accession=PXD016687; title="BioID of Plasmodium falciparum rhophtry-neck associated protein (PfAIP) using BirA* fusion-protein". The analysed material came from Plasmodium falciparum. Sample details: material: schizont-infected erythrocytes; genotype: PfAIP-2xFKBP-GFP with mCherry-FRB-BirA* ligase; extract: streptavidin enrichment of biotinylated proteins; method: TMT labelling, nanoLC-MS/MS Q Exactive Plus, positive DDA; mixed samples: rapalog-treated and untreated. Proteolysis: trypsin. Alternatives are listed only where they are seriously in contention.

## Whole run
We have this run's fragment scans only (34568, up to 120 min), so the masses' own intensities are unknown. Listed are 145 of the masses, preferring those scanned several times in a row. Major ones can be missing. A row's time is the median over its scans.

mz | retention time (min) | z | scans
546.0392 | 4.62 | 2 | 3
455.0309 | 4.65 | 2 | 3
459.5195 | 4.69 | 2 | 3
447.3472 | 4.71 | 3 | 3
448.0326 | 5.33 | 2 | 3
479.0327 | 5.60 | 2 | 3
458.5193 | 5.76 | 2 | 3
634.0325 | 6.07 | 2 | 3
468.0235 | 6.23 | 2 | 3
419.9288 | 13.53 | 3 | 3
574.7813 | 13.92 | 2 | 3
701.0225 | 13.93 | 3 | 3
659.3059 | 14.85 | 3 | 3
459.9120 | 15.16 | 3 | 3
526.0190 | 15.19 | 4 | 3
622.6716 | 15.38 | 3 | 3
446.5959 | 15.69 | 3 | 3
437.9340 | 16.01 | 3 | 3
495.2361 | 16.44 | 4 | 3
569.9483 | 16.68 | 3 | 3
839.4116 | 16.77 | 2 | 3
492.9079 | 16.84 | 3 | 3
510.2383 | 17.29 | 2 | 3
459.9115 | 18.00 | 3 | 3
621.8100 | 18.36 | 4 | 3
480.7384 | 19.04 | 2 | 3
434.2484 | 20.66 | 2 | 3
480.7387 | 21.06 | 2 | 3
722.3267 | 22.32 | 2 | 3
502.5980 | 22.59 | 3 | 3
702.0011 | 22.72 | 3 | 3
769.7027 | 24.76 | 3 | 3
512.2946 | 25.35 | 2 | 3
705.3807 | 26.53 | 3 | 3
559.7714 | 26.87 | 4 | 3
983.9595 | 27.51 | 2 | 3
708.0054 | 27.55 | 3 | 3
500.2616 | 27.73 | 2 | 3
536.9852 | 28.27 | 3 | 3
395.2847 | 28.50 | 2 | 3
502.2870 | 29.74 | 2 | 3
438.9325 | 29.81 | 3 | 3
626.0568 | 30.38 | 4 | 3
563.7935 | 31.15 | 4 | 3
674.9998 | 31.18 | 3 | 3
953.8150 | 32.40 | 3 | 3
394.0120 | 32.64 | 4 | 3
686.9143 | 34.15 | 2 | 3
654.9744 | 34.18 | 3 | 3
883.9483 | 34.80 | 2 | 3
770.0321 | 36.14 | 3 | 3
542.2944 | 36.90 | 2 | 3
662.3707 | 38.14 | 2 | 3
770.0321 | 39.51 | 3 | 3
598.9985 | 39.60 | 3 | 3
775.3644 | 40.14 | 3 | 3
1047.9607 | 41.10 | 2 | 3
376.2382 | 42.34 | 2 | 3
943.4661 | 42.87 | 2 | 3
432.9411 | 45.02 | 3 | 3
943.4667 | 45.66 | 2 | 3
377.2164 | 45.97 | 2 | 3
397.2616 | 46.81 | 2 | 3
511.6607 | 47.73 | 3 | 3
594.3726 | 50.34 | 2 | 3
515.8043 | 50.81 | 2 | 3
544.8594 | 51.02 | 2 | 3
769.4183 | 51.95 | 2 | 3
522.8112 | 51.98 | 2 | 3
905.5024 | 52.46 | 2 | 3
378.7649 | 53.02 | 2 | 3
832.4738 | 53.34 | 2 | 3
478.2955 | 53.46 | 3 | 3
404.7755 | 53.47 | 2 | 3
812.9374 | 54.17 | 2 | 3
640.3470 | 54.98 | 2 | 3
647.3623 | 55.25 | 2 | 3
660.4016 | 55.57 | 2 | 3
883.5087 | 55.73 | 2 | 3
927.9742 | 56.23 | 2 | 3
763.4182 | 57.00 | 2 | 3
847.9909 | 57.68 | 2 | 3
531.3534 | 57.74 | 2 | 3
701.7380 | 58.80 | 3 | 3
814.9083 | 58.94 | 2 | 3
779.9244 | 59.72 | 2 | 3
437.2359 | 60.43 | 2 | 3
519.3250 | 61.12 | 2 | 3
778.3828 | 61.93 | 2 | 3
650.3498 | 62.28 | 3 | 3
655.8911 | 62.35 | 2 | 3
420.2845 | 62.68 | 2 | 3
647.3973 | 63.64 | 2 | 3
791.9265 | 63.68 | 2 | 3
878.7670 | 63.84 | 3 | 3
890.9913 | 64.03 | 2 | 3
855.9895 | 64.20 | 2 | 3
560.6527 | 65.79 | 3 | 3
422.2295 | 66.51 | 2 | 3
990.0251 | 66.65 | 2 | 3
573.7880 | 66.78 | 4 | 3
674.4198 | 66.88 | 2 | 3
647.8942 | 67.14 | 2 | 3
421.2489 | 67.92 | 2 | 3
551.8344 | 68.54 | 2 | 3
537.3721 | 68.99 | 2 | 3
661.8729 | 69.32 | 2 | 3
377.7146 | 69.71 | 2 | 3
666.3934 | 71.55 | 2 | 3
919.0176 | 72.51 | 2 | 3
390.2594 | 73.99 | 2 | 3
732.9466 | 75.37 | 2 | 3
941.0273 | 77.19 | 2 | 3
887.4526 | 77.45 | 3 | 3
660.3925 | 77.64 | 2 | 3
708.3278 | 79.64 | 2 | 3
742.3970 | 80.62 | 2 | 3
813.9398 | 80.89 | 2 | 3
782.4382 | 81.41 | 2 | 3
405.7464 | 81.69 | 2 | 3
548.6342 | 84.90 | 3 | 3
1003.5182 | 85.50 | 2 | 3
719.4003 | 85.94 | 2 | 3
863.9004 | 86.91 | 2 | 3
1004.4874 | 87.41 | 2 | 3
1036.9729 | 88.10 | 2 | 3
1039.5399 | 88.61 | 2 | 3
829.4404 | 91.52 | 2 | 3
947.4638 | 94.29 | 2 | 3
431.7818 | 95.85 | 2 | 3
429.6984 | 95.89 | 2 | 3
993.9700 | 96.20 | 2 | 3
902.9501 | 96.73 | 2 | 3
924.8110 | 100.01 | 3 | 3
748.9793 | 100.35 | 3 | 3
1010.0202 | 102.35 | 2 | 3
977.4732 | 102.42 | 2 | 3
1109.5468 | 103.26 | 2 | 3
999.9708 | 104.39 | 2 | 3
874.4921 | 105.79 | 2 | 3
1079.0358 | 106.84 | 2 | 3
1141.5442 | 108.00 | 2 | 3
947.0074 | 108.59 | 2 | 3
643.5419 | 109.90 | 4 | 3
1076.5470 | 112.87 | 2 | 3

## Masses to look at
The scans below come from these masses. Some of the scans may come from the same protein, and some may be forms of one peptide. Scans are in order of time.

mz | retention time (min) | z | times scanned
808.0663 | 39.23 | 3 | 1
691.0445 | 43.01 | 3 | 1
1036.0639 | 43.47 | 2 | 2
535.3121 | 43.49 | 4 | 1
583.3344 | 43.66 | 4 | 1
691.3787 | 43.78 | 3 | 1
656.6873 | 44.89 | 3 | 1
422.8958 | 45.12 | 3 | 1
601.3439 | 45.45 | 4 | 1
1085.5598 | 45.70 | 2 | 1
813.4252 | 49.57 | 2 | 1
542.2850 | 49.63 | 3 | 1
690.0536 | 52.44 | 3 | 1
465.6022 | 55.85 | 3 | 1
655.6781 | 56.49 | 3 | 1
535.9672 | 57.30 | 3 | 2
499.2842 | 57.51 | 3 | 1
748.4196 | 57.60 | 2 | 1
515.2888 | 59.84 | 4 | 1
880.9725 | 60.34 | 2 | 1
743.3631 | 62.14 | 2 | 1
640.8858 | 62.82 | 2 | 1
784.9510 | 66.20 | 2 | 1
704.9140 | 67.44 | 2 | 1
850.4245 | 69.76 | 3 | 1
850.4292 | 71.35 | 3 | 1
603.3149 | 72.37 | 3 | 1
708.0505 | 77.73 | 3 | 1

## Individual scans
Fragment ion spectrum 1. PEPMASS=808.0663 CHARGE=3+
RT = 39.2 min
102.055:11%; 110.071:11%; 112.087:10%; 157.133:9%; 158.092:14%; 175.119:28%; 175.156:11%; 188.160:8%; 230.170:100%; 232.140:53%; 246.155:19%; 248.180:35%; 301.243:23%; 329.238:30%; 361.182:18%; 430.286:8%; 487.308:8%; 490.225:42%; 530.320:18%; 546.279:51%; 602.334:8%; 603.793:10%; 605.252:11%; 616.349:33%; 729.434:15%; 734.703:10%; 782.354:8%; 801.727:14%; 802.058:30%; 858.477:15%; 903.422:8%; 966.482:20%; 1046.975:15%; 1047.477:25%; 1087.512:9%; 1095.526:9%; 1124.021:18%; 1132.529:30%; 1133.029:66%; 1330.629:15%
Best hit: [TMT6plex]-VTGEIENNEDK[TMT6plex]EDEEGR as its M+1 isotope (confident, 99%)
From: 60S ribosomal protein L5, putative (PF3D7_1424100, Q8ILL3)
Annotated peaks:
ion	m/z
immonium E	102.055
immonium R-NH3	112.087
y1-NH3	158.092
y1	175.119
intact tag	230.170
y2	232.140
a1	301.243
b1	329.238
y3	361.182
b2	430.286
b3	487.308
y4	490.225
y7++	546.279
int(EDK[TMT6plex])	602.334
y8++	603.793
y5	605.252
b4	616.349
b5	729.434
y11++	782.354
prec-H2O+++	801.727
prec-NH3+++	802.058
b6	858.477
y13++	903.422
b13++	966.482
y16++	1046.975
y16++ isotope	1047.477
b15++	1095.526
b10	1330.629

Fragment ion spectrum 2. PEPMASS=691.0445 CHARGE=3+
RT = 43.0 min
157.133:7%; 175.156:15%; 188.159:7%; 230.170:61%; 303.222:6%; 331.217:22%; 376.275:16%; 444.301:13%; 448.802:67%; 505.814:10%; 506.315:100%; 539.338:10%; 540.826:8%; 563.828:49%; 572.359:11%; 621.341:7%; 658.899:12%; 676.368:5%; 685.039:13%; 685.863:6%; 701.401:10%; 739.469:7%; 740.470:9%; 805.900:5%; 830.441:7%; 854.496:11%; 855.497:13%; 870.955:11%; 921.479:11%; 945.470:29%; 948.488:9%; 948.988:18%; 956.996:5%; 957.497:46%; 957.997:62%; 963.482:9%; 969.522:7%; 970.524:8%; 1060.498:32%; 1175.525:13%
Best hit: [TMT6plex]-TLQEEDN[Deamidated]DK[TMT6plex]YK[TMT6plex] (confident, 99%)
From: 60S ribosomal protein L5, putative (PF3D7_1424100, Q8ILL3)
Annotated peaks:
ion	m/z
intact tag	230.170
a1	303.222
b1	331.217
y1	376.275
b2	444.301
y3++	448.802
y4++	506.315
y2	539.338
y5++	563.828
b3	572.359
y6++	621.341
prec-H2O+++	685.039
y7++	685.863
b4	701.401
y9-NH3++	805.900
b5	830.441
y10++	870.955
b6	945.470
b7	1060.498
b8	1175.525

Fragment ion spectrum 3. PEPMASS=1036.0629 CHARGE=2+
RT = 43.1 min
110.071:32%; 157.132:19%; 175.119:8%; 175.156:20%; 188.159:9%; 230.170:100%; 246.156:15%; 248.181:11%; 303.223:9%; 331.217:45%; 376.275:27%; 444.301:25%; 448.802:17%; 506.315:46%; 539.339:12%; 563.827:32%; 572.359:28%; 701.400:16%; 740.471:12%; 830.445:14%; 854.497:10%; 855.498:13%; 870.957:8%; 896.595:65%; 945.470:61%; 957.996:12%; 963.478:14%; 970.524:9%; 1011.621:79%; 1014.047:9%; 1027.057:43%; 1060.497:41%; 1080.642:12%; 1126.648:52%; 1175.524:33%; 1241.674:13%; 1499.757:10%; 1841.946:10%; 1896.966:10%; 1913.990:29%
Same neutral mass as scan 2, in a different charge state and at about the same time. The peaks in common include scan 2's b5, b6, b7, b8, y1, y2, y5++ and y10++.
Best hit: [TMT6plex]-TLQEEDN[Deamidated]DK[TMT6plex]YK[TMT6plex] (confident, 99%)
From: 60S ribosomal protein L5, putative (PF3D7_1424100, Q8ILL3)
Annotated peaks:
ion	m/z
intact tag	230.170
a1	303.223
b1	331.217
y1	376.275
b2	444.301
y2	539.339
y5++	563.827
b3	572.359
b4	701.400
b5	830.445
y10++	870.957
y3	896.595
b6	945.470
y4	1011.621
prec-H2O++	1027.057
b7	1060.497
y5	1126.648
b8	1175.524
y6	1241.674
y8	1499.757

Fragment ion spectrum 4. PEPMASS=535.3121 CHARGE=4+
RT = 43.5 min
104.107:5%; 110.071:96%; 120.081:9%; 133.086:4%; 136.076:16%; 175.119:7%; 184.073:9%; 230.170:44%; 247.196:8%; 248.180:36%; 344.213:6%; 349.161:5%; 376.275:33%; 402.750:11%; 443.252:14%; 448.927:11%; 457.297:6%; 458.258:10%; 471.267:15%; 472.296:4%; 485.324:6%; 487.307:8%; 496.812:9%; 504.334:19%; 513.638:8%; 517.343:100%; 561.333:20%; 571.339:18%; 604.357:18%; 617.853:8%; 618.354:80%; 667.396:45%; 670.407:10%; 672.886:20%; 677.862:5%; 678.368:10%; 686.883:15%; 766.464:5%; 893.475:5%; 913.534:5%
Best hit: [TMT6plex]-ELYK[TMT6plex]ENHVYQK[TMT6plex] (probable, 90%)
Annotated peaks:
ion	m/z
immonium H	110.071
immonium Y	136.076
intact tag	230.170
y1	376.275
b7+++	458.258
b2	472.296
y2-NH3	487.307
b4++	496.812
y2	504.334
b5++	561.333
b6++	618.354
y3	667.396
b7-NH3++	678.368
b7++	686.883
y4	766.464

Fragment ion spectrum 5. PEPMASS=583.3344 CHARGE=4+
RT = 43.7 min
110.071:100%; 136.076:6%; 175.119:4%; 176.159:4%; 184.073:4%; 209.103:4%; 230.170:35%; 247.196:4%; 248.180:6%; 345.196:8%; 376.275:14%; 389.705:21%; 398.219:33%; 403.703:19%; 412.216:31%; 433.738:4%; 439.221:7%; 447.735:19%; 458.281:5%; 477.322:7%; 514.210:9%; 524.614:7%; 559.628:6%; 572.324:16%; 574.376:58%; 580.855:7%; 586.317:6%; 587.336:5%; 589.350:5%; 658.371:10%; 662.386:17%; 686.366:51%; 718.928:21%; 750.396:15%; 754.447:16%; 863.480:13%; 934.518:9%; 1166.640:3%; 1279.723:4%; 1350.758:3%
Best hit: [TMT6plex]-DLNNHAIYK[TMT6plex]NDPTK[TMT6plex] (confident, 99%)
From: Rhoptry-associated protein 3 (C5HEX0)
Annotated peaks:
ion	m/z
immonium H	110.071
immonium Y	136.076
int(HA)	209.103
intact tag	230.170
b1	345.196
y1	376.275
b5-NH3++	403.703
b5++	412.216
b6-NH3++	439.221
b6++	447.735
b2	458.281
y2	477.322
b3	572.324
y3	574.376
y6++	580.855
b11+++	586.317
int(K[TMT6plex]ND)	587.336
a4	658.371
y7++	662.386
b4	686.366
y8++	718.928
int(YK[TMT6plex]ND)	750.396
y9++	754.447

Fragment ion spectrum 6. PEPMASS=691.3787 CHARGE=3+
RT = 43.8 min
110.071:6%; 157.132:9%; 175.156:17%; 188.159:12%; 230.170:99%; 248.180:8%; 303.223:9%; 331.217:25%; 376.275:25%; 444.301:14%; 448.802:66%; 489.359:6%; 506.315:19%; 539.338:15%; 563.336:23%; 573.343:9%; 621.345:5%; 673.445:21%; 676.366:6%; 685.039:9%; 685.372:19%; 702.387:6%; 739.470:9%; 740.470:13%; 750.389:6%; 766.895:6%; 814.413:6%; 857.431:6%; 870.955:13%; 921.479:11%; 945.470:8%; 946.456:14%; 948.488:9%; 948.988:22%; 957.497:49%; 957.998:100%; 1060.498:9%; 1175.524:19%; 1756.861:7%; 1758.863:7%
Best hit: [TMT6plex]-TLQ[Deamidated]EEDNDK[TMT6plex]YK[TMT6plex] as its M+1 isotope (probable, 90%)
From: 60S ribosomal protein L5, putative (PF3D7_1424100, Q8ILL3)
Annotated peaks:
ion	m/z
intact tag	230.170
a1	303.223
b1	331.217
y1	376.275
b2	444.301
y3++	448.802
y4++	506.315
y2	539.338
y5++	563.336
b3	573.343
y7-H2O++	676.366
prec-H2O+++	685.039
y7++	685.372
b4	702.387
b9++	766.895
y9++	814.413
y10++	870.955
b6	946.456
b7	1060.498
b8	1175.524

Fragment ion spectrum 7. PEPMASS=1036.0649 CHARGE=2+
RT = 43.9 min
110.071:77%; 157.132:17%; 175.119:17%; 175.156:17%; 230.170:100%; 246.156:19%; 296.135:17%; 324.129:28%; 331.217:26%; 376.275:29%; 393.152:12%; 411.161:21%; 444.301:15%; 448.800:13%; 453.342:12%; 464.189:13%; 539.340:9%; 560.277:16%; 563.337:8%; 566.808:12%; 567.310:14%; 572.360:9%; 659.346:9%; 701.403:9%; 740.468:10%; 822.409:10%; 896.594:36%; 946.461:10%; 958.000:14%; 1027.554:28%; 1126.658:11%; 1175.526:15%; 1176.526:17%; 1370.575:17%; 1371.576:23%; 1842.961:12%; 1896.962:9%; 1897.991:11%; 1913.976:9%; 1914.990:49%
The same neutral mass as scan 2, in a different charge state. Recurring here: that scan's b1, b2, b3, b4, b8, y1 and y2.
Best hit: [TMT6plex]-TLQEEDN[Deamidated]DK[TMT6plex]YK[TMT6plex] (possible, 50%)
From: 60S ribosomal protein L5, putative (PF3D7_1424100, Q8ILL3), if the peptide is right
Annotated peaks:
ion	m/z
intact tag	230.170
b1	331.217
y1	376.275
b2	444.301
y2	539.340
b3	572.360
b4	701.403
y3	896.594
prec-NH3++	1027.554
y5	1126.658
b8	1175.526
b8 isotope	1176.526

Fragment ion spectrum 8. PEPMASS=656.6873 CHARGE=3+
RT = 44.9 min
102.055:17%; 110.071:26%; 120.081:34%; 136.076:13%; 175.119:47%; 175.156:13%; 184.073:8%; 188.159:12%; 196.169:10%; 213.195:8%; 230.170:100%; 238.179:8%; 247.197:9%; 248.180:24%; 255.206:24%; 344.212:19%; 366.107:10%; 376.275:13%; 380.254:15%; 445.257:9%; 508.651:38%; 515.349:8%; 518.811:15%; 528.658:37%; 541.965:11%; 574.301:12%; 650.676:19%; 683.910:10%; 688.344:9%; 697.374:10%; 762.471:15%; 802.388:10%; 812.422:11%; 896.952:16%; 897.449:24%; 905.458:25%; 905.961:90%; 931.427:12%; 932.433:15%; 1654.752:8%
Best hit: [TMT6plex]-NTENNEFENIK[TMT6plex]R as its M+2 isotope (probable, 90%); [TMT6plex]-NTENNEFEN[Deamidated]IK[TMT6plex]R as its M+1 isotope (unlikely, 5%)
Deamidation and a 13C precursor both add about 1 Da.
From: histone acetyltransferase (HAT, Q6RGS5)
Annotated peaks, assuming the first:
ion	m/z
immonium E	102.055
immonium F	120.081
y1	175.119
intact tag	230.170
b1	344.212
y4++	380.254
b2	445.257
y2-NH3	515.349
b3	574.301
b4	688.344
b5	802.388
b6	931.427
b6 isotope	932.433

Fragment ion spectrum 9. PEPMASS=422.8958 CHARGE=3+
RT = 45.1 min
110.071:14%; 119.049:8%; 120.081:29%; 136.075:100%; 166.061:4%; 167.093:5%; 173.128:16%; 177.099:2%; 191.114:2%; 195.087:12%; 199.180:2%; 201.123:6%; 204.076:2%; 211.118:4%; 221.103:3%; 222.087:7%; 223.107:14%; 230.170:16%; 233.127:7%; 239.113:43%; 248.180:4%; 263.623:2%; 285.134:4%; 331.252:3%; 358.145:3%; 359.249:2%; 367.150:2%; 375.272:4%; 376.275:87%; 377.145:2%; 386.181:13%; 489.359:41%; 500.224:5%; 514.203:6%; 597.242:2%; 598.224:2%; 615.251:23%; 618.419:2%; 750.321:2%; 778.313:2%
Best hit: THFNDYLK[TMT6plex] (confident, 99%)
From: 60S ribosomal protein L5, putative (PF3D7_1424100, Q8ILL3)
Annotated peaks:
ion	m/z
immonium H	110.071
immonium F	120.081
immonium Y	136.075
a2	211.118
b2-H2O	221.103
intact tag	230.170
b2	239.113
int(HF)	285.134
y1-NH3	359.249
y1	376.275
int(FND)	377.145
b3	386.181
y2	489.359
b4	500.224
int(HFND)	514.203
b5-H2O	597.242
b5-NH3	598.224
b5	615.251
a6	750.321
b6	778.313

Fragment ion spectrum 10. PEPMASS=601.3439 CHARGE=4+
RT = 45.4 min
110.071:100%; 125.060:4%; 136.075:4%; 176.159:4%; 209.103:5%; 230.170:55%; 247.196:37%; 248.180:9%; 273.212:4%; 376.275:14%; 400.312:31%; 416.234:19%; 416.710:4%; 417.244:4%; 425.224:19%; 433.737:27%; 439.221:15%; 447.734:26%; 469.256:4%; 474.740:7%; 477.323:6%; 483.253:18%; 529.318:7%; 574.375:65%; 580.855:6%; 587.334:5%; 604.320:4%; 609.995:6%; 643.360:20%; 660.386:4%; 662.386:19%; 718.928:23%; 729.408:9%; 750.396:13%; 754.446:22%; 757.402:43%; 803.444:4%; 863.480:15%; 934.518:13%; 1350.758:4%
Best hit: [TMT6plex]-ADLNNHAIYK[TMT6plex]NDPTK[TMT6plex] as its M+1 isotope (confident, 99%)
From: Rhoptry-associated protein 3 (C5HEX0)
Annotated peaks:
ion	m/z
immonium H	110.071
immonium Y	136.075
int(HA)	209.103
intact tag	230.170
a1	273.212
y1	376.275
b2	416.234
b6-NH3++	439.221
b6++	447.734
b7-NH3++	474.740
y2	477.323
b7++	483.253
b3	529.318
y3	574.375
y6++	580.855
int(K[TMT6plex]ND)	587.334
b12+++	609.995
b4	643.360
y7++	662.386
y8++	718.928
a5	729.408
int(YK[TMT6plex]ND)	750.396
y9++	754.446
b5	757.402
y5	803.444

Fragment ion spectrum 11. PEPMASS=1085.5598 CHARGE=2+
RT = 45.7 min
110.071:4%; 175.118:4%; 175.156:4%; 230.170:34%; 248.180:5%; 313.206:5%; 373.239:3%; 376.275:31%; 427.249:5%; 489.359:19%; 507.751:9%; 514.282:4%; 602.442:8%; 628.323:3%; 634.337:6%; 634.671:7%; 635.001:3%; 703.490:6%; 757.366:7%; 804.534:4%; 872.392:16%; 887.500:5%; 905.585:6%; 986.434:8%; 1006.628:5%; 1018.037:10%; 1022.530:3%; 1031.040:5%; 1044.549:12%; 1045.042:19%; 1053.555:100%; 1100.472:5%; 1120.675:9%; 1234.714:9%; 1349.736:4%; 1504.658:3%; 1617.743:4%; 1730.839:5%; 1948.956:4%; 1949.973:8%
Best hit: [TMT6plex]-M[Oxidation]NSNEN[Deamidated]NNTTTTIIK[TMT6plex] (likely, 80%); [TMT6plex]-M[Oxidation]NSNENN[Deamidated]NTTTTIIK[TMT6plex] (unlikely, 5%); [TMT6plex]-M[Oxidation]N[Deamidated]SNENNNTTTTIIK[TMT6plex] (unlikely, 5%)
The doubt is over which residue is modified.
From: histone acetyltransferase (HAT, Q6RGS5)
Annotated peaks, assuming the first:
ion	m/z
intact tag	230.170
y1	376.275
b2-CH4SO	427.249
y2	489.359
b3-CH4SO	514.282
y3	602.442
b4-CH4SO	628.323
y4	703.490
b5-CH4SO	757.366
y5	804.534
b6-CH4SO	872.392
y6	905.585
b7-CH4SO	986.434
y7	1006.628
prec-CH4SO++	1053.555
b8-CH4SO	1100.472
y8	1120.675
y9	1234.714
y10	1349.736
b12-CH4SO	1504.658
b13-CH4SO	1617.743
b14-CH4SO	1730.839

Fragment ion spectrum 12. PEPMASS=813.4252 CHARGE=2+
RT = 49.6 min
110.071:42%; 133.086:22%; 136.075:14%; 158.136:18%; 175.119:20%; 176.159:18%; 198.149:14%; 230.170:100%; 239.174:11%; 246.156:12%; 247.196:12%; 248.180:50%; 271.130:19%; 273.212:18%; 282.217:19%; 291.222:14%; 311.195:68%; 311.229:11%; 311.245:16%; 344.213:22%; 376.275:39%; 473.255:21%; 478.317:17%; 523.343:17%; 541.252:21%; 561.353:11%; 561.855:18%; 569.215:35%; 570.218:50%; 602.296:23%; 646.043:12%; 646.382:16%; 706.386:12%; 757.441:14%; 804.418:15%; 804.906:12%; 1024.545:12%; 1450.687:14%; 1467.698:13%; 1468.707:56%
Best hit: [TMT6plex]-NEEHESFFK[TMT6plex] as its M+1 isotope (confident, 99%)
From: Rhoptry-associated protein 3 (C5HEX0)
Annotated peaks:
ion	m/z
immonium H	110.071
intact tag	230.170
b1	344.213
y1	376.275
b2	473.255
y2	523.343
b3	602.296
y4	757.441

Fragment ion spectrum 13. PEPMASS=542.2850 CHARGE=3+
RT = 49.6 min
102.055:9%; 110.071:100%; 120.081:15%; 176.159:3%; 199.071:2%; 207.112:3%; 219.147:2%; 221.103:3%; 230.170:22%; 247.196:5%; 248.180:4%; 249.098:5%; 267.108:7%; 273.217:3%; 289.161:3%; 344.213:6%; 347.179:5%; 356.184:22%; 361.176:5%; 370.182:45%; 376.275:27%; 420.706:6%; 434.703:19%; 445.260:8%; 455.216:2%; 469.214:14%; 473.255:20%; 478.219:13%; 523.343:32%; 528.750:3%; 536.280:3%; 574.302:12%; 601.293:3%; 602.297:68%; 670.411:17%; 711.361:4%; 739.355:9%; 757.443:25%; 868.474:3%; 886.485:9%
Best hit: [TMT6plex]-NEEHESFFK[TMT6plex] (confident, 99%)
From: Rhoptry-associated protein 3 (C5HEX0)
Annotated peaks:
ion	m/z
immonium E	102.055
immonium H	110.071
immonium F	120.081
intact tag	230.170
int(EH-H2O)	249.098
int(EH)	267.108
b1	344.213
b4-H2O++	361.176
b4++	370.182
y1	376.275
b5++	434.703
a2	445.260
b6-H2O++	469.214
b2	473.255
b6++	478.219
y2	523.343
prec-H2O+++	536.280
a3	574.302
b3	602.297
y3	670.411
a4	711.361
b4	739.355
y4	757.443
y5-H2O	868.474
y5	886.485

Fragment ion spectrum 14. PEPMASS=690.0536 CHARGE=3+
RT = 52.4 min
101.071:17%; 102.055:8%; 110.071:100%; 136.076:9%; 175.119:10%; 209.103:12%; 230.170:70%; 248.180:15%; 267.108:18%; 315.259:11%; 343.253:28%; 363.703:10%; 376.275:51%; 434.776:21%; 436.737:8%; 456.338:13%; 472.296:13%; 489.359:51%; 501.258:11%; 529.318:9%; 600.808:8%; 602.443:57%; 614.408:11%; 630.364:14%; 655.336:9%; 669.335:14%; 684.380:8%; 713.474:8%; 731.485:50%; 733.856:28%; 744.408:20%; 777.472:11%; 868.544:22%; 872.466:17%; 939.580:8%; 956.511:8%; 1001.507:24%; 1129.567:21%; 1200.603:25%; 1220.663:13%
Best hit: [TMT6plex]-LEGTNQEQAHEIIK[TMT6plex] (confident, 99%)
From: Succinate--CoA ligase [ADP-forming] subunit beta, mitochondrial (PF3D7_1431600, Q8ILE9)
Annotated peaks:
ion	m/z
immonium Q	101.071
immonium E	102.055
immonium H	110.071
int(AH)	209.103
intact tag	230.170
int(HE)	267.108
a1	315.259
b1	343.253
y1	376.275
y5++	434.776
b2	472.296
y2	489.359
b3	529.318
y3	602.443
b4	630.364
b10++	669.335
prec-NH3+++	684.380
y4-H2O	713.474
y4	731.485
b11++	733.856
b5	744.408
y5	868.544
b6	872.466
y6	939.580
b7	1001.507
b8	1129.567
b9	1200.603

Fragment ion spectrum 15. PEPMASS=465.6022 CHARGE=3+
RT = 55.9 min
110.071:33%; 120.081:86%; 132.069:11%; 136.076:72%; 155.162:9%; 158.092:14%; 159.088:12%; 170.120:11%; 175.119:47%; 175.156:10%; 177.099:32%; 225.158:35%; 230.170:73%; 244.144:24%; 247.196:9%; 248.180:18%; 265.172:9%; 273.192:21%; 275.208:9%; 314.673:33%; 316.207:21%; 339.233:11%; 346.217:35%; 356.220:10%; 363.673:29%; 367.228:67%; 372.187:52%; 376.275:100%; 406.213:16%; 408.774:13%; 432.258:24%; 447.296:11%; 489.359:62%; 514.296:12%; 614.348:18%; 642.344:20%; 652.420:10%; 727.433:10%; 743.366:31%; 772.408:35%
Against scan 9, this peptide measures about 128.12 Da heavier. The peaks in common include scan 9's y1 and y2. Moved by the same mass: that scan's b2 to 367.228 (b1 here), b3 to 514.296 (b2 here), b5 to 743.366 (b4 here).
Best hit: [TMT6plex]-HFNDYLK[TMT6plex] (confident, 99%)
From: 60S ribosomal protein L5, putative (PF3D7_1424100, Q8ILL3)
Annotated peaks:
ion	m/z
immonium H	110.071
immonium F	120.081
immonium Y	136.076
intact tag	230.170
b3++	314.673
a1	339.233
b4-NH3++	363.673
b1	367.228
b4++	372.187
y1	376.275
y2	489.359
b2	514.296
y3	652.420
b4	743.366

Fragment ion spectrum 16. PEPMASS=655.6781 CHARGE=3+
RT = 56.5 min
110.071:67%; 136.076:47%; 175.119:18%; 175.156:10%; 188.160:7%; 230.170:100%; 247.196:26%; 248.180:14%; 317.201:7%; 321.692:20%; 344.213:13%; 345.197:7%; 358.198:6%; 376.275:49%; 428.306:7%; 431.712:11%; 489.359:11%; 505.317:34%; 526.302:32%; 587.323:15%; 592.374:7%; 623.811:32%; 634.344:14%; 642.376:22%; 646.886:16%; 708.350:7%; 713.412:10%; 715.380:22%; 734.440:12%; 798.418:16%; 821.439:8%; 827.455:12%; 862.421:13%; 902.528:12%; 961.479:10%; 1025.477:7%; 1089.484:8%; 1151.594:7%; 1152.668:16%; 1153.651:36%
Best hit: [TMT6plex]-DIEQM[Oxidation]YLNAHEK[TMT6plex] (confident, 99%)
From: 60S ribosomal protein L5, putative (PF3D7_1424100, Q8ILL3)
Annotated peaks:
ion	m/z
immonium H	110.071
immonium Y	136.076
intact tag	230.170
a1	317.201
y3++	321.692
b1	345.197
y1	376.275
y2	505.317
b3	587.323
prec-CH4SO+++	634.344
y3	642.376
y4	713.412
b4	715.380
b5-CH4SO	798.418
y5	827.455
b5	862.421
b6-CH4SO	961.479
b6	1025.477

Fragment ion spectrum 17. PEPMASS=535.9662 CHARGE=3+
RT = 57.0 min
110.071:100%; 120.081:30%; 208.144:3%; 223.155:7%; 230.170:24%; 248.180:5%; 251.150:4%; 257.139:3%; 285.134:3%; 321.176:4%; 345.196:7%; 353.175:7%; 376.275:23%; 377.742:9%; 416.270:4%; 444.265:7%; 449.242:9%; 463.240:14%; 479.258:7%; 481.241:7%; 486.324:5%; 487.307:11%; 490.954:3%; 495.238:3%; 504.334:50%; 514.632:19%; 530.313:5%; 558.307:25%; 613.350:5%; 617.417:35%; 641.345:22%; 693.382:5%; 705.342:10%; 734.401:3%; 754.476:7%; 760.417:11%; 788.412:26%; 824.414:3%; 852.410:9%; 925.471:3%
Best hit: [TMT6plex]-DVNM[Oxidation]FHIQK[TMT6plex] (confident, 99%)
From: K Homology domain-containing protein (PF3D7_1359600, A0A5K1K8U0)
Annotated peaks:
ion	m/z
immonium H	110.071
immonium F	120.081
int(HI-CO)	223.155
intact tag	230.170
int(HI)	251.150
int(FH-CO)	257.139
int(FH)	285.134
b1	345.196
y1	376.275
y4++	377.742
a2	416.270
b2	444.265
y2-H2O	486.324
y2-NH3	487.307
b6++	495.238
y2	504.334
prec-CH4SO+++	514.632
a3	530.313
b3	558.307
y3	617.417
b4-CH4SO	641.345
b4	705.342
y4	754.476
b5-CH4SO	788.412
a5	824.414
b5	852.410
b6-CH4SO	925.471

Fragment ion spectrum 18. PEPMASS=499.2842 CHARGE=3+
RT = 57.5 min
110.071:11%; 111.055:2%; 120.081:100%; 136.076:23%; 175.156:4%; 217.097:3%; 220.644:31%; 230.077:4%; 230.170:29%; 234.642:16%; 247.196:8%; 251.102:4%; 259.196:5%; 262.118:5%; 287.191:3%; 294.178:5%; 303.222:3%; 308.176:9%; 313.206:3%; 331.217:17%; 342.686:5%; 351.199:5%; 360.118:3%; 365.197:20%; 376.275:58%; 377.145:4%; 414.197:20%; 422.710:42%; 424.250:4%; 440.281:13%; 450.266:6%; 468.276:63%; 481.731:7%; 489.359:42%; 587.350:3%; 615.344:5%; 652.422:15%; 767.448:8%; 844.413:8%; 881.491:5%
Against scan 9, this peptide measures about 229.17 Da heavier. The peaks in common include that scan's y1 and y2. Moved by the same mass: scan 9's b2 to 468.276, b3 to 615.344, b5 to 844.413.
Best hit: [TMT6plex]-THFNDYLK[TMT6plex] (confident, 99%)
From: 60S ribosomal protein L5, putative (PF3D7_1424100, Q8ILL3)
Annotated peaks:
ion	m/z
immonium H	110.071
immonium F	120.081
immonium Y	136.076
int(ND)	230.077
intact tag	230.170
b2++	234.642
int(FN)	262.118
a1	303.222
b3++	308.176
b1	331.217
b4++	365.197
y1	376.275
int(FND)	377.145
b5-NH3++	414.197
b5++	422.710
a2	440.281
b2-H2O	450.266
b2	468.276
y2	489.359
a3	587.350
b3	615.344
y3	652.422
y4	767.448
b5	844.413
y5	881.491

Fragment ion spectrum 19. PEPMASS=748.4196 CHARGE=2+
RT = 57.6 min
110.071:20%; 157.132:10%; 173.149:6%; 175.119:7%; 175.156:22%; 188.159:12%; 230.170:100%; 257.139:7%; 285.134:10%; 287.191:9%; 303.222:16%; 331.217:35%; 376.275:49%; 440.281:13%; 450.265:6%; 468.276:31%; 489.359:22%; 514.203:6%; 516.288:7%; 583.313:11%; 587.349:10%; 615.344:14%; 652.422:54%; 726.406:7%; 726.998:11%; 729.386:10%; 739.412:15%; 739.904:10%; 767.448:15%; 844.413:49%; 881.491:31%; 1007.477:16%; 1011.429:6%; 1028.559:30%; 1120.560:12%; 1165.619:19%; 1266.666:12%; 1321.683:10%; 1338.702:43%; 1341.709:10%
Same neutral mass as scan 18, in a different charge state and at about the same time. Recurring here: scan 18's b2, b3, b5, y1, y2, y3, y4 and y5.
Best hit: [TMT6plex]-THFNDYLK[TMT6plex] (confident, 99%)
From: 60S ribosomal protein L5, putative (PF3D7_1424100, Q8ILL3)
Annotated peaks:
ion	m/z
immonium H	110.071
intact tag	230.170
int(HF-CO)	257.139
int(HF)	285.134
a1	303.222
b1	331.217
y1	376.275
a2	440.281
b2-H2O	450.265
b2	468.276
y2	489.359
int(HFND)	514.203
y7++	583.313
a3	587.349
b3	615.344
y3	652.422
b4	729.386
prec-H2O++	739.412
prec-NH3++	739.904
y4	767.448
b5	844.413
y5	881.491
b6	1007.477
y6	1028.559
b7	1120.560
y7	1165.619

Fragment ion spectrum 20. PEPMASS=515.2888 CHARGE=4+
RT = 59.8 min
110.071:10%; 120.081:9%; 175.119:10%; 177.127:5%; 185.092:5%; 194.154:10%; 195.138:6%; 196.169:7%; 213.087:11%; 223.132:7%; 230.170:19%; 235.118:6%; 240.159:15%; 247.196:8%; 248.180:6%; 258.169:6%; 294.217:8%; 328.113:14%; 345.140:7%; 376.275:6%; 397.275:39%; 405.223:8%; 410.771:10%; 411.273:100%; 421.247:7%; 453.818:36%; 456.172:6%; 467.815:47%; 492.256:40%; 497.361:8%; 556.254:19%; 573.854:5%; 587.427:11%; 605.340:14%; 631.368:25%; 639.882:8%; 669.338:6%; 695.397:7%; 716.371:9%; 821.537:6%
Best hit: [TMT6plex]-K[TMT6plex]PHIPDDQLSFM[Oxidation]R (confident, 99%)
From: Rhoptry-associated protein 3 (C5HEX0)
Annotated peaks:
ion	m/z
immonium H	110.071
immonium F	120.081
y1	175.119
int(PD-CO)	185.092
int(PD)	213.087
intact tag	230.170
int(PH)	235.118
b1++	294.217
int(PDD)	328.113
y3-CH4SO	405.223
b3++	411.273
b7+++	421.247
int(PDDQ)	456.172
b4++	467.815
y4-CH4SO	492.256
y4	556.254
b6++	573.854
b1	587.427
y5-CH4SO	605.340
b7++	631.368
y5	669.338
b8++	695.397
b3	821.537

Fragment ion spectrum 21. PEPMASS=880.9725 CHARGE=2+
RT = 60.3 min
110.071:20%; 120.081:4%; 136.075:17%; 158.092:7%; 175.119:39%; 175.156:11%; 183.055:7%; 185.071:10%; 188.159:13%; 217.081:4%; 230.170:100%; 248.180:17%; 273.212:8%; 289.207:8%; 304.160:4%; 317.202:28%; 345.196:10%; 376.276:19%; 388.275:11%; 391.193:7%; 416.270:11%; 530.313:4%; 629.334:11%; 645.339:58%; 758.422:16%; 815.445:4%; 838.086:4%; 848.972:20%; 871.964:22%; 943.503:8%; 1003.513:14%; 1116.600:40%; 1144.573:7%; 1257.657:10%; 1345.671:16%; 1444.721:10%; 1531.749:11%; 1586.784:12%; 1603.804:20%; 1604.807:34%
Best hit: [TMT6plex]-SVNDIGQSNLISER (confident, 99%)
From: K Homology domain-containing protein (PF3D7_1359600, A0A5K1K8U0)
Annotated peaks:
ion	m/z
y1-NH3	158.092
y1	175.119
int(SE)	217.081
intact tag	230.170
a1	289.207
y2	304.160
b1	317.202
a2	388.275
y3	391.193
b2	416.270
b3	530.313
b4	645.339
b5	758.422
b6	815.445
prec-H2O++	871.964
b7	943.503
y9	1003.513
y10	1116.600
b9	1144.573
b10	1257.657
y12	1345.671

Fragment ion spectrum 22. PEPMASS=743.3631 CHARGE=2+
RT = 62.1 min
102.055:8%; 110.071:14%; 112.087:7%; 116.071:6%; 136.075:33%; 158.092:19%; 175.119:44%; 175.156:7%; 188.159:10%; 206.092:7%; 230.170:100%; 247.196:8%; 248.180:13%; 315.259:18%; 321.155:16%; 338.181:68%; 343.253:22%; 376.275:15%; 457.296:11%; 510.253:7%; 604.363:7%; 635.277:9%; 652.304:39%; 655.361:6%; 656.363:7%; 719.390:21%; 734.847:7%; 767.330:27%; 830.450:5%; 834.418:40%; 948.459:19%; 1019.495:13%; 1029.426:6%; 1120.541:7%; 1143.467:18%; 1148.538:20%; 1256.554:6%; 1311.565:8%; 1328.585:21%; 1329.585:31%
Best hit: [TMT6plex]-LNFDDNAEYR (confident, 99%)
From: Succinate--CoA ligase [ADP-forming] subunit beta, mitochondrial (PF3D7_1431600, Q8ILE9)
Annotated peaks:
ion	m/z
immonium E	102.055
immonium R-NH3	112.087
immonium Y	136.075
y1-NH3	158.092
y1	175.119
intact tag	230.170
a1	315.259
y2-NH3	321.155
y2	338.181
b1	343.253
b2	457.296
b3	604.363
y5-NH3	635.277
y5	652.304
b4	719.390
prec-NH3++	734.847
y6	767.330
b5	834.418
b6	948.459
b7	1019.495
y8	1029.426
a8	1120.541
y9	1143.467
b8	1148.538

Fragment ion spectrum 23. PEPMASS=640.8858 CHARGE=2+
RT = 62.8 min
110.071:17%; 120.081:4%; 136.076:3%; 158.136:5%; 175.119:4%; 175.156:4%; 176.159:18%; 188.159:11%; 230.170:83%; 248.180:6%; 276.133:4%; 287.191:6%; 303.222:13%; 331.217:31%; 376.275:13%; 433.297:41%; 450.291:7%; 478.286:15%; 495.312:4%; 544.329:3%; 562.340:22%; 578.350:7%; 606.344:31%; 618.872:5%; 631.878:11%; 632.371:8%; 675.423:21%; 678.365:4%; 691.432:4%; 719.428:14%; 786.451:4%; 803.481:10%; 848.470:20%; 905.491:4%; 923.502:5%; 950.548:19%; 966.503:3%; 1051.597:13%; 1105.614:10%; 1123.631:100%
Best hit: [TMT6plex]-TFQLEGK[TMT6plex] (confident, 99%)
From: Rhoptry-associated protein 3 (C5HEX0)
Annotated peaks:
ion	m/z
immonium F	120.081
intact tag	230.170
int(FQ)	276.133
a1	303.222
b1	331.217
y1	376.275
y2	433.297
a2	450.291
b2	478.286
y3-H2O	544.329
y3	562.340
a3	578.350
b3	606.344
prec-H2O++	631.878
prec-NH3++	632.371
y4	675.423
a4	691.432
b4	719.428
y5-NH3	786.451
y5	803.481
b5	848.470
b6	905.491
y6	950.548

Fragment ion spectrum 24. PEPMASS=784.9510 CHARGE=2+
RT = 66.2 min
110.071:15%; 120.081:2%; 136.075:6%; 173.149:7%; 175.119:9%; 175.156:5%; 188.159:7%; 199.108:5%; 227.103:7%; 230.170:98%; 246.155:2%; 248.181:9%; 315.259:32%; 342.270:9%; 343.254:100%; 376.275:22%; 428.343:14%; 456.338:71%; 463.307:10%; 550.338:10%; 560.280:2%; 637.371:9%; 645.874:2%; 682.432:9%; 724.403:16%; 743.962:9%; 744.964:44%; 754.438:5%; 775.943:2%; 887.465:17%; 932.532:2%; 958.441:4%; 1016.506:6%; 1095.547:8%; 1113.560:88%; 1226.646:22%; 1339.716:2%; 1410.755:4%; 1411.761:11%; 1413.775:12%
Best hit: [TMT6plex]-IIPEYSSSSK[TMT6plex] (confident, 99%)
From: Dynamin homologue (dyn, Q6KF55)
Annotated peaks:
ion	m/z
immonium Y	136.075
int(PE-CO)	199.108
int(PE)	227.103
intact tag	230.170
a1	315.259
b1	343.254
y1	376.275
a2	428.343
b2	456.338
y2	463.307
y3	550.338
y4	637.371
b4	682.432
y5	724.403
prec-H2O++	775.943
y6	887.465
b6	932.532
y7	1016.506
y8-H2O	1095.547
y8	1113.560
y9	1226.646

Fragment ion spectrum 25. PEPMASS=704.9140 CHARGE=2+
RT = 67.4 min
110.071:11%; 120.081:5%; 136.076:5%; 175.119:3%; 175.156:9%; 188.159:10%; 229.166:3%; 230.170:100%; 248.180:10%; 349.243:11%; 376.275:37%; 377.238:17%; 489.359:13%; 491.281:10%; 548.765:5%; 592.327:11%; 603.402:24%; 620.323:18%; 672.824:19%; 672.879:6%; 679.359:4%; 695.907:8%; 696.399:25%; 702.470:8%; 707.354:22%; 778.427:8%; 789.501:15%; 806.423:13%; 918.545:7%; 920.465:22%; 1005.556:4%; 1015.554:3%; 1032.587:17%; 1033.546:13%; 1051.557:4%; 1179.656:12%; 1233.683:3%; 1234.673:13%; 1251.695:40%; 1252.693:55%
Best hit: [TMT6plex]-FNESVNLK[TMT6plex] (confident, 99%)
From: histone acetyltransferase (HAT, Q6RGS5)
Annotated peaks:
ion	m/z
immonium F	120.081
intact tag	230.170
a1	349.243
y1	376.275
b1	377.238
y2	489.359
b2	491.281
a3	592.327
y3	603.402
b3	620.323
a4	679.359
prec-H2O++	695.907
prec-NH3++	696.399
y4	702.470
b4	707.354
a5	778.427
y5	789.501
b5	806.423
y6	918.545
b6	920.465
a7	1005.556
y7	1032.587
b7	1033.546

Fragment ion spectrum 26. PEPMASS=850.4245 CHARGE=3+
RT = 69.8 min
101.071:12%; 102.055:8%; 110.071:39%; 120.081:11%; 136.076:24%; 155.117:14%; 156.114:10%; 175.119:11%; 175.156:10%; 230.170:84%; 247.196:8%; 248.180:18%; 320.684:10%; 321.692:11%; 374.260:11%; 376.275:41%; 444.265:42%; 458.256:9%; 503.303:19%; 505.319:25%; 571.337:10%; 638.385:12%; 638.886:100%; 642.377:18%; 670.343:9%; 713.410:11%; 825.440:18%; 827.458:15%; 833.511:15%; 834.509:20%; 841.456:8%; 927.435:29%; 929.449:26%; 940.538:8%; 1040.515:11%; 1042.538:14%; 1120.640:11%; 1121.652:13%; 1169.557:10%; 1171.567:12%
Compared with scan 16, this peptide measures about 584.24 Da heavier. Recurring here: scan 16's y1, y2, y3, y3++, y4 and y5. Shifted by that mass: that scan's b1 to 929.449 (b7 here), b3 to 1171.567 (b9 here).
Best hit: [TMT6plex]-NNIGADDIEQM[Oxidation]YLNAHEK[TMT6plex] (probable, 90%)
From: 60S ribosomal protein L5, putative (PF3D7_1424100, Q8ILL3)
Annotated peaks:
ion	m/z
immonium Q	101.071
immonium E	102.055
immonium H	110.071
immonium Y	136.076
intact tag	230.170
y3++	321.692
y1	376.275
b2	458.256
y2	505.319
b3	571.337
y3	642.377
y4	713.410
y5	827.458
b7	929.449
y6	940.538
b8	1042.538
b9	1171.567

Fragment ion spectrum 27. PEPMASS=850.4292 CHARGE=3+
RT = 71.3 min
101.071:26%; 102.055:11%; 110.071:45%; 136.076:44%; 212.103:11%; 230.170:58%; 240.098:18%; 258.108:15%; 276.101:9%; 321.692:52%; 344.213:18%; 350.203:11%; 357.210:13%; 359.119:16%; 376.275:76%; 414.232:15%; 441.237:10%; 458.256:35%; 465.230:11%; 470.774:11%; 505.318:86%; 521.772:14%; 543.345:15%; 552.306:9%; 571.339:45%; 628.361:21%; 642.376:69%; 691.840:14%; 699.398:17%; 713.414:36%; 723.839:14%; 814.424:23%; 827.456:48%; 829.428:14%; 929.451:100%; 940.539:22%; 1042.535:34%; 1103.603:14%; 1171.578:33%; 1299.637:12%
The same precursor as scan 26, but 2 min later. Shared peaks include that scan's b9, y1, y2, y3, y3++, y4, y5 and y6.
Best hit: [TMT6plex]-NNIGADDIEQM[Oxidation]YLNAHEK[TMT6plex] (confident, 99%)
From: 60S ribosomal protein L5, putative (PF3D7_1424100, Q8ILL3)
Annotated peaks:
ion	m/z
immonium Q	101.071
immonium E	102.055
immonium H	110.071
immonium Y	136.076
intact tag	230.170
int(EQ-H2O)	240.098
int(EQ)	258.108
int(QM[Oxidation])	276.101
y3++	321.692
b1	344.213
y4++	357.210
int(GADD)	359.119
y1	376.275
y5++	414.232
b2	458.256
y6++	470.774
y2	505.318
a3	543.345
y7++	552.306
b3	571.339
b4	628.361
y3	642.376
b5	699.398
y4	713.414
b6	814.424
y5	827.456
b7	929.451
y6	940.539
b8	1042.535
y7	1103.603
b9	1171.578
b10	1299.637

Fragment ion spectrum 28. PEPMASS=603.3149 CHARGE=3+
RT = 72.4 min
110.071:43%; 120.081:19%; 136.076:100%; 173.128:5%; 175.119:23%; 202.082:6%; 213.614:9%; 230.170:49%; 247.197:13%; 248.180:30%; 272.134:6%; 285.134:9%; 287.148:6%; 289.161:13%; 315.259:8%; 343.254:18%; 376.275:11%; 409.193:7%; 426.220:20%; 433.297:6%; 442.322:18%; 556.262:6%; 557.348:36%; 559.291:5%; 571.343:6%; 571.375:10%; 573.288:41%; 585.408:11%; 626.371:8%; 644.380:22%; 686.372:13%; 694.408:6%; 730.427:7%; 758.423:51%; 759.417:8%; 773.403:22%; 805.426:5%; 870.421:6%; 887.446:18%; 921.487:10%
Best hit: [TMT6plex]-LVDSNYNSIFHNR (confident, 99%)
From: K Homology domain-containing protein (PF3D7_1359600, A0A5K1K8U0)
Annotated peaks:
ion	m/z
immonium H	110.071
immonium F	120.081
immonium Y	136.076
y1	175.119
int(SN)	202.082
y3++	213.614
intact tag	230.170
y2-NH3	272.134
int(FH)	285.134
y4++	287.148
y2	289.161
a1	315.259
b1	343.254
y3-NH3	409.193
y3	426.220
b2	442.322
y4-NH3	556.262
b3	557.348
y4	573.288
b4-H2O	626.371
b4	644.380
y5	686.372
a5	730.427
b5	758.423
y6	773.403
y7-NH3	870.421
y7	887.446
b6	921.487

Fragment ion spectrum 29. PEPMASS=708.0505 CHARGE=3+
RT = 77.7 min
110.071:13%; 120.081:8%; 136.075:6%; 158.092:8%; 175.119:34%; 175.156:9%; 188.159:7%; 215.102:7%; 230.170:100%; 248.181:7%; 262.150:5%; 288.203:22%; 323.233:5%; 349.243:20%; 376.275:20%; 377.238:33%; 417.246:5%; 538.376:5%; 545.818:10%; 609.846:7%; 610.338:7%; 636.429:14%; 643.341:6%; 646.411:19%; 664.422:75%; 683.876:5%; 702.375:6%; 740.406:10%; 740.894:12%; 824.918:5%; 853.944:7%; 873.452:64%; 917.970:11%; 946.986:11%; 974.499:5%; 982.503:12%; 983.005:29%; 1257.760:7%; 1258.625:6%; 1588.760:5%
Best hit: [TMT6plex]-FPGSK[TMT6plex]NEFNPEQ[Deamidated]LR (probable, 90%); [TMT6plex]-FPGSK[TMT6plex]N[Deamidated]EFNPEQLR (unlikely, 10%)
The doubt is over which residue is modified.
From: 60S ribosomal protein L5, putative (PF3D7_1424100, Q8ILL3)
Annotated peaks, assuming the first:
ion	m/z
immonium F	120.081
y1-NH3	158.092
y1	175.119
intact tag	230.170
y2	288.203
a1	349.243
b1	377.238
y3	417.246
b7++	609.846
y5	643.341
prec-NH3+++	702.375
b9++	740.406
y13++	873.452
b12++	917.970

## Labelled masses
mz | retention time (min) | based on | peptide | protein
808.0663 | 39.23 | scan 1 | [TMT6plex]-VTGEIENNEDK[TMT6plex]EDEEGR as its M+1 isotope | 60S ribosomal protein L5, putative (Q8ILL3)
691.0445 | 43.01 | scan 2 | [TMT6plex]-TLQEEDN[Deamidated]DK[TMT6plex]YK[TMT6plex] | 60S ribosomal protein L5, putative (Q8ILL3)
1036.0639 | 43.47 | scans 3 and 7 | [TMT6plex]-TLQEEDN[Deamidated]DK[TMT6plex]YK[TMT6plex] | 60S ribosomal protein L5, putative (Q8ILL3)
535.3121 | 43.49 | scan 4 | [TMT6plex]-ELYK[TMT6plex]ENHVYQK[TMT6plex] | -
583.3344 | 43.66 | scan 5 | [TMT6plex]-DLNNHAIYK[TMT6plex]NDPTK[TMT6plex] | Rhoptry-associated protein 3 (C5HEX0)
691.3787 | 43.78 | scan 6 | [TMT6plex]-TLQ[Deamidated]EEDNDK[TMT6plex]YK[TMT6plex] as its M+1 isotope | 60S ribosomal protein L5, putative (Q8ILL3)
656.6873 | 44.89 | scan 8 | [TMT6plex]-NTENNEFENIK[TMT6plex]R as its M+2 isotope | HAT
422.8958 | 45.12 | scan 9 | THFNDYLK[TMT6plex] | 60S ribosomal protein L5, putative (Q8ILL3)
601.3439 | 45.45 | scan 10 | [TMT6plex]-ADLNNHAIYK[TMT6plex]NDPTK[TMT6plex] as its M+1 isotope | Rhoptry-associated protein 3 (C5HEX0)
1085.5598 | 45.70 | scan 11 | [TMT6plex]-M[Oxidation]NSNEN[Deamidated]NNTTTTIIK[TMT6plex] (site uncertain) | HAT
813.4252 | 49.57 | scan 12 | [TMT6plex]-NEEHESFFK[TMT6plex] as its M+1 isotope | Rhoptry-associated protein 3 (C5HEX0)
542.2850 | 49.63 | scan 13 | [TMT6plex]-NEEHESFFK[TMT6plex] | Rhoptry-associated protein 3 (C5HEX0)
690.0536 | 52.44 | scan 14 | [TMT6plex]-LEGTNQEQAHEIIK[TMT6plex] | Succinate--CoA ligase [ADP-forming] subunit beta, mitochondrial (Q8ILE9)
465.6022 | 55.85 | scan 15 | [TMT6plex]-HFNDYLK[TMT6plex] | 60S ribosomal protein L5, putative (Q8ILL3)
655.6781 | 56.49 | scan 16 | [TMT6plex]-DIEQM[Oxidation]YLNAHEK[TMT6plex] | 60S ribosomal protein L5, putative (Q8ILL3)
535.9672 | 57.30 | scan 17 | [TMT6plex]-DVNM[Oxidation]FHIQK[TMT6plex] | K Homology domain-containing protein (A0A5K1K8U0)
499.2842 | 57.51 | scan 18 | [TMT6plex]-THFNDYLK[TMT6plex] | 60S ribosomal protein L5, putative (Q8ILL3)
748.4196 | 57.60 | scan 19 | [TMT6plex]-THFNDYLK[TMT6plex] | 60S ribosomal protein L5, putative (Q8ILL3)
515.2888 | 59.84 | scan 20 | [TMT6plex]-K[TMT6plex]PHIPDDQLSFM[Oxidation]R | Rhoptry-associated protein 3 (C5HEX0)
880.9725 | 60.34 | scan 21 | [TMT6plex]-SVNDIGQSNLISER | K Homology domain-containing protein (A0A5K1K8U0)
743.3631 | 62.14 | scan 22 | [TMT6plex]-LNFDDNAEYR | Succinate--CoA ligase [ADP-forming] subunit beta, mitochondrial (Q8ILE9)
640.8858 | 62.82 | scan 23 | [TMT6plex]-TFQLEGK[TMT6plex] | Rhoptry-associated protein 3 (C5HEX0)
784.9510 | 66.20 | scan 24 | [TMT6plex]-IIPEYSSSSK[TMT6plex] | dyn
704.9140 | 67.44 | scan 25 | [TMT6plex]-FNESVNLK[TMT6plex] | HAT
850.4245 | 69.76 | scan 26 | [TMT6plex]-NNIGADDIEQM[Oxidation]YLNAHEK[TMT6plex] | 60S ribosomal protein L5, putative (Q8ILL3)
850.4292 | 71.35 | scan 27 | [TMT6plex]-NNIGADDIEQM[Oxidation]YLNAHEK[TMT6plex] | 60S ribosomal protein L5, putative (Q8ILL3)
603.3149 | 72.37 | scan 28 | [TMT6plex]-LVDSNYNSIFHNR | K Homology domain-containing protein (A0A5K1K8U0)
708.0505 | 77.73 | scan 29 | [TMT6plex]-FPGSK[TMT6plex]NEFNPEQ[Deamidated]LR (site uncertain) | 60S ribosomal protein L5, putative (Q8ILL3)

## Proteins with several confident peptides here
- Scans 1, 2, 3, 6, 9, 15, 16, 18, 19, 26, 27 and 29: 7 peptides of 60S ribosomal protein L5, putative (PF3D7_1424100, Q8ILL3). These scans cover residues 125-141, 182-195 and 209-245 of its 294 residues. Scan 7 may belong here too.
- Scans 5, 10, 12, 13, 20 and 23: 5 peptides of Rhoptry-associated protein 3 (C5HEX0). These scans cover residues 91-99, 153-167 and 179-197 of its 379 residues.
- Scans 8, 11 and 25: 3 peptides of histone acetyltransferase (HAT, Q6RGS5). These scans cover residues 626-637, 663-677 and 686-693 of its 1464 residues.
- Scans 14 and 22: 2 peptides of Succinate--CoA ligase [ADP-forming] subunit beta, mitochondrial (PF3D7_1431600, Q8ILE9). These scans cover residues 277-286 and 410-423 of its 462 residues.
- Scans 17, 21 and 28: 3 peptides of K Homology domain-containing protein (PF3D7_1359600, A0A5K1K8U0). These scans cover residues 82-94, 458-471 and 664-672 of its 2025 residues.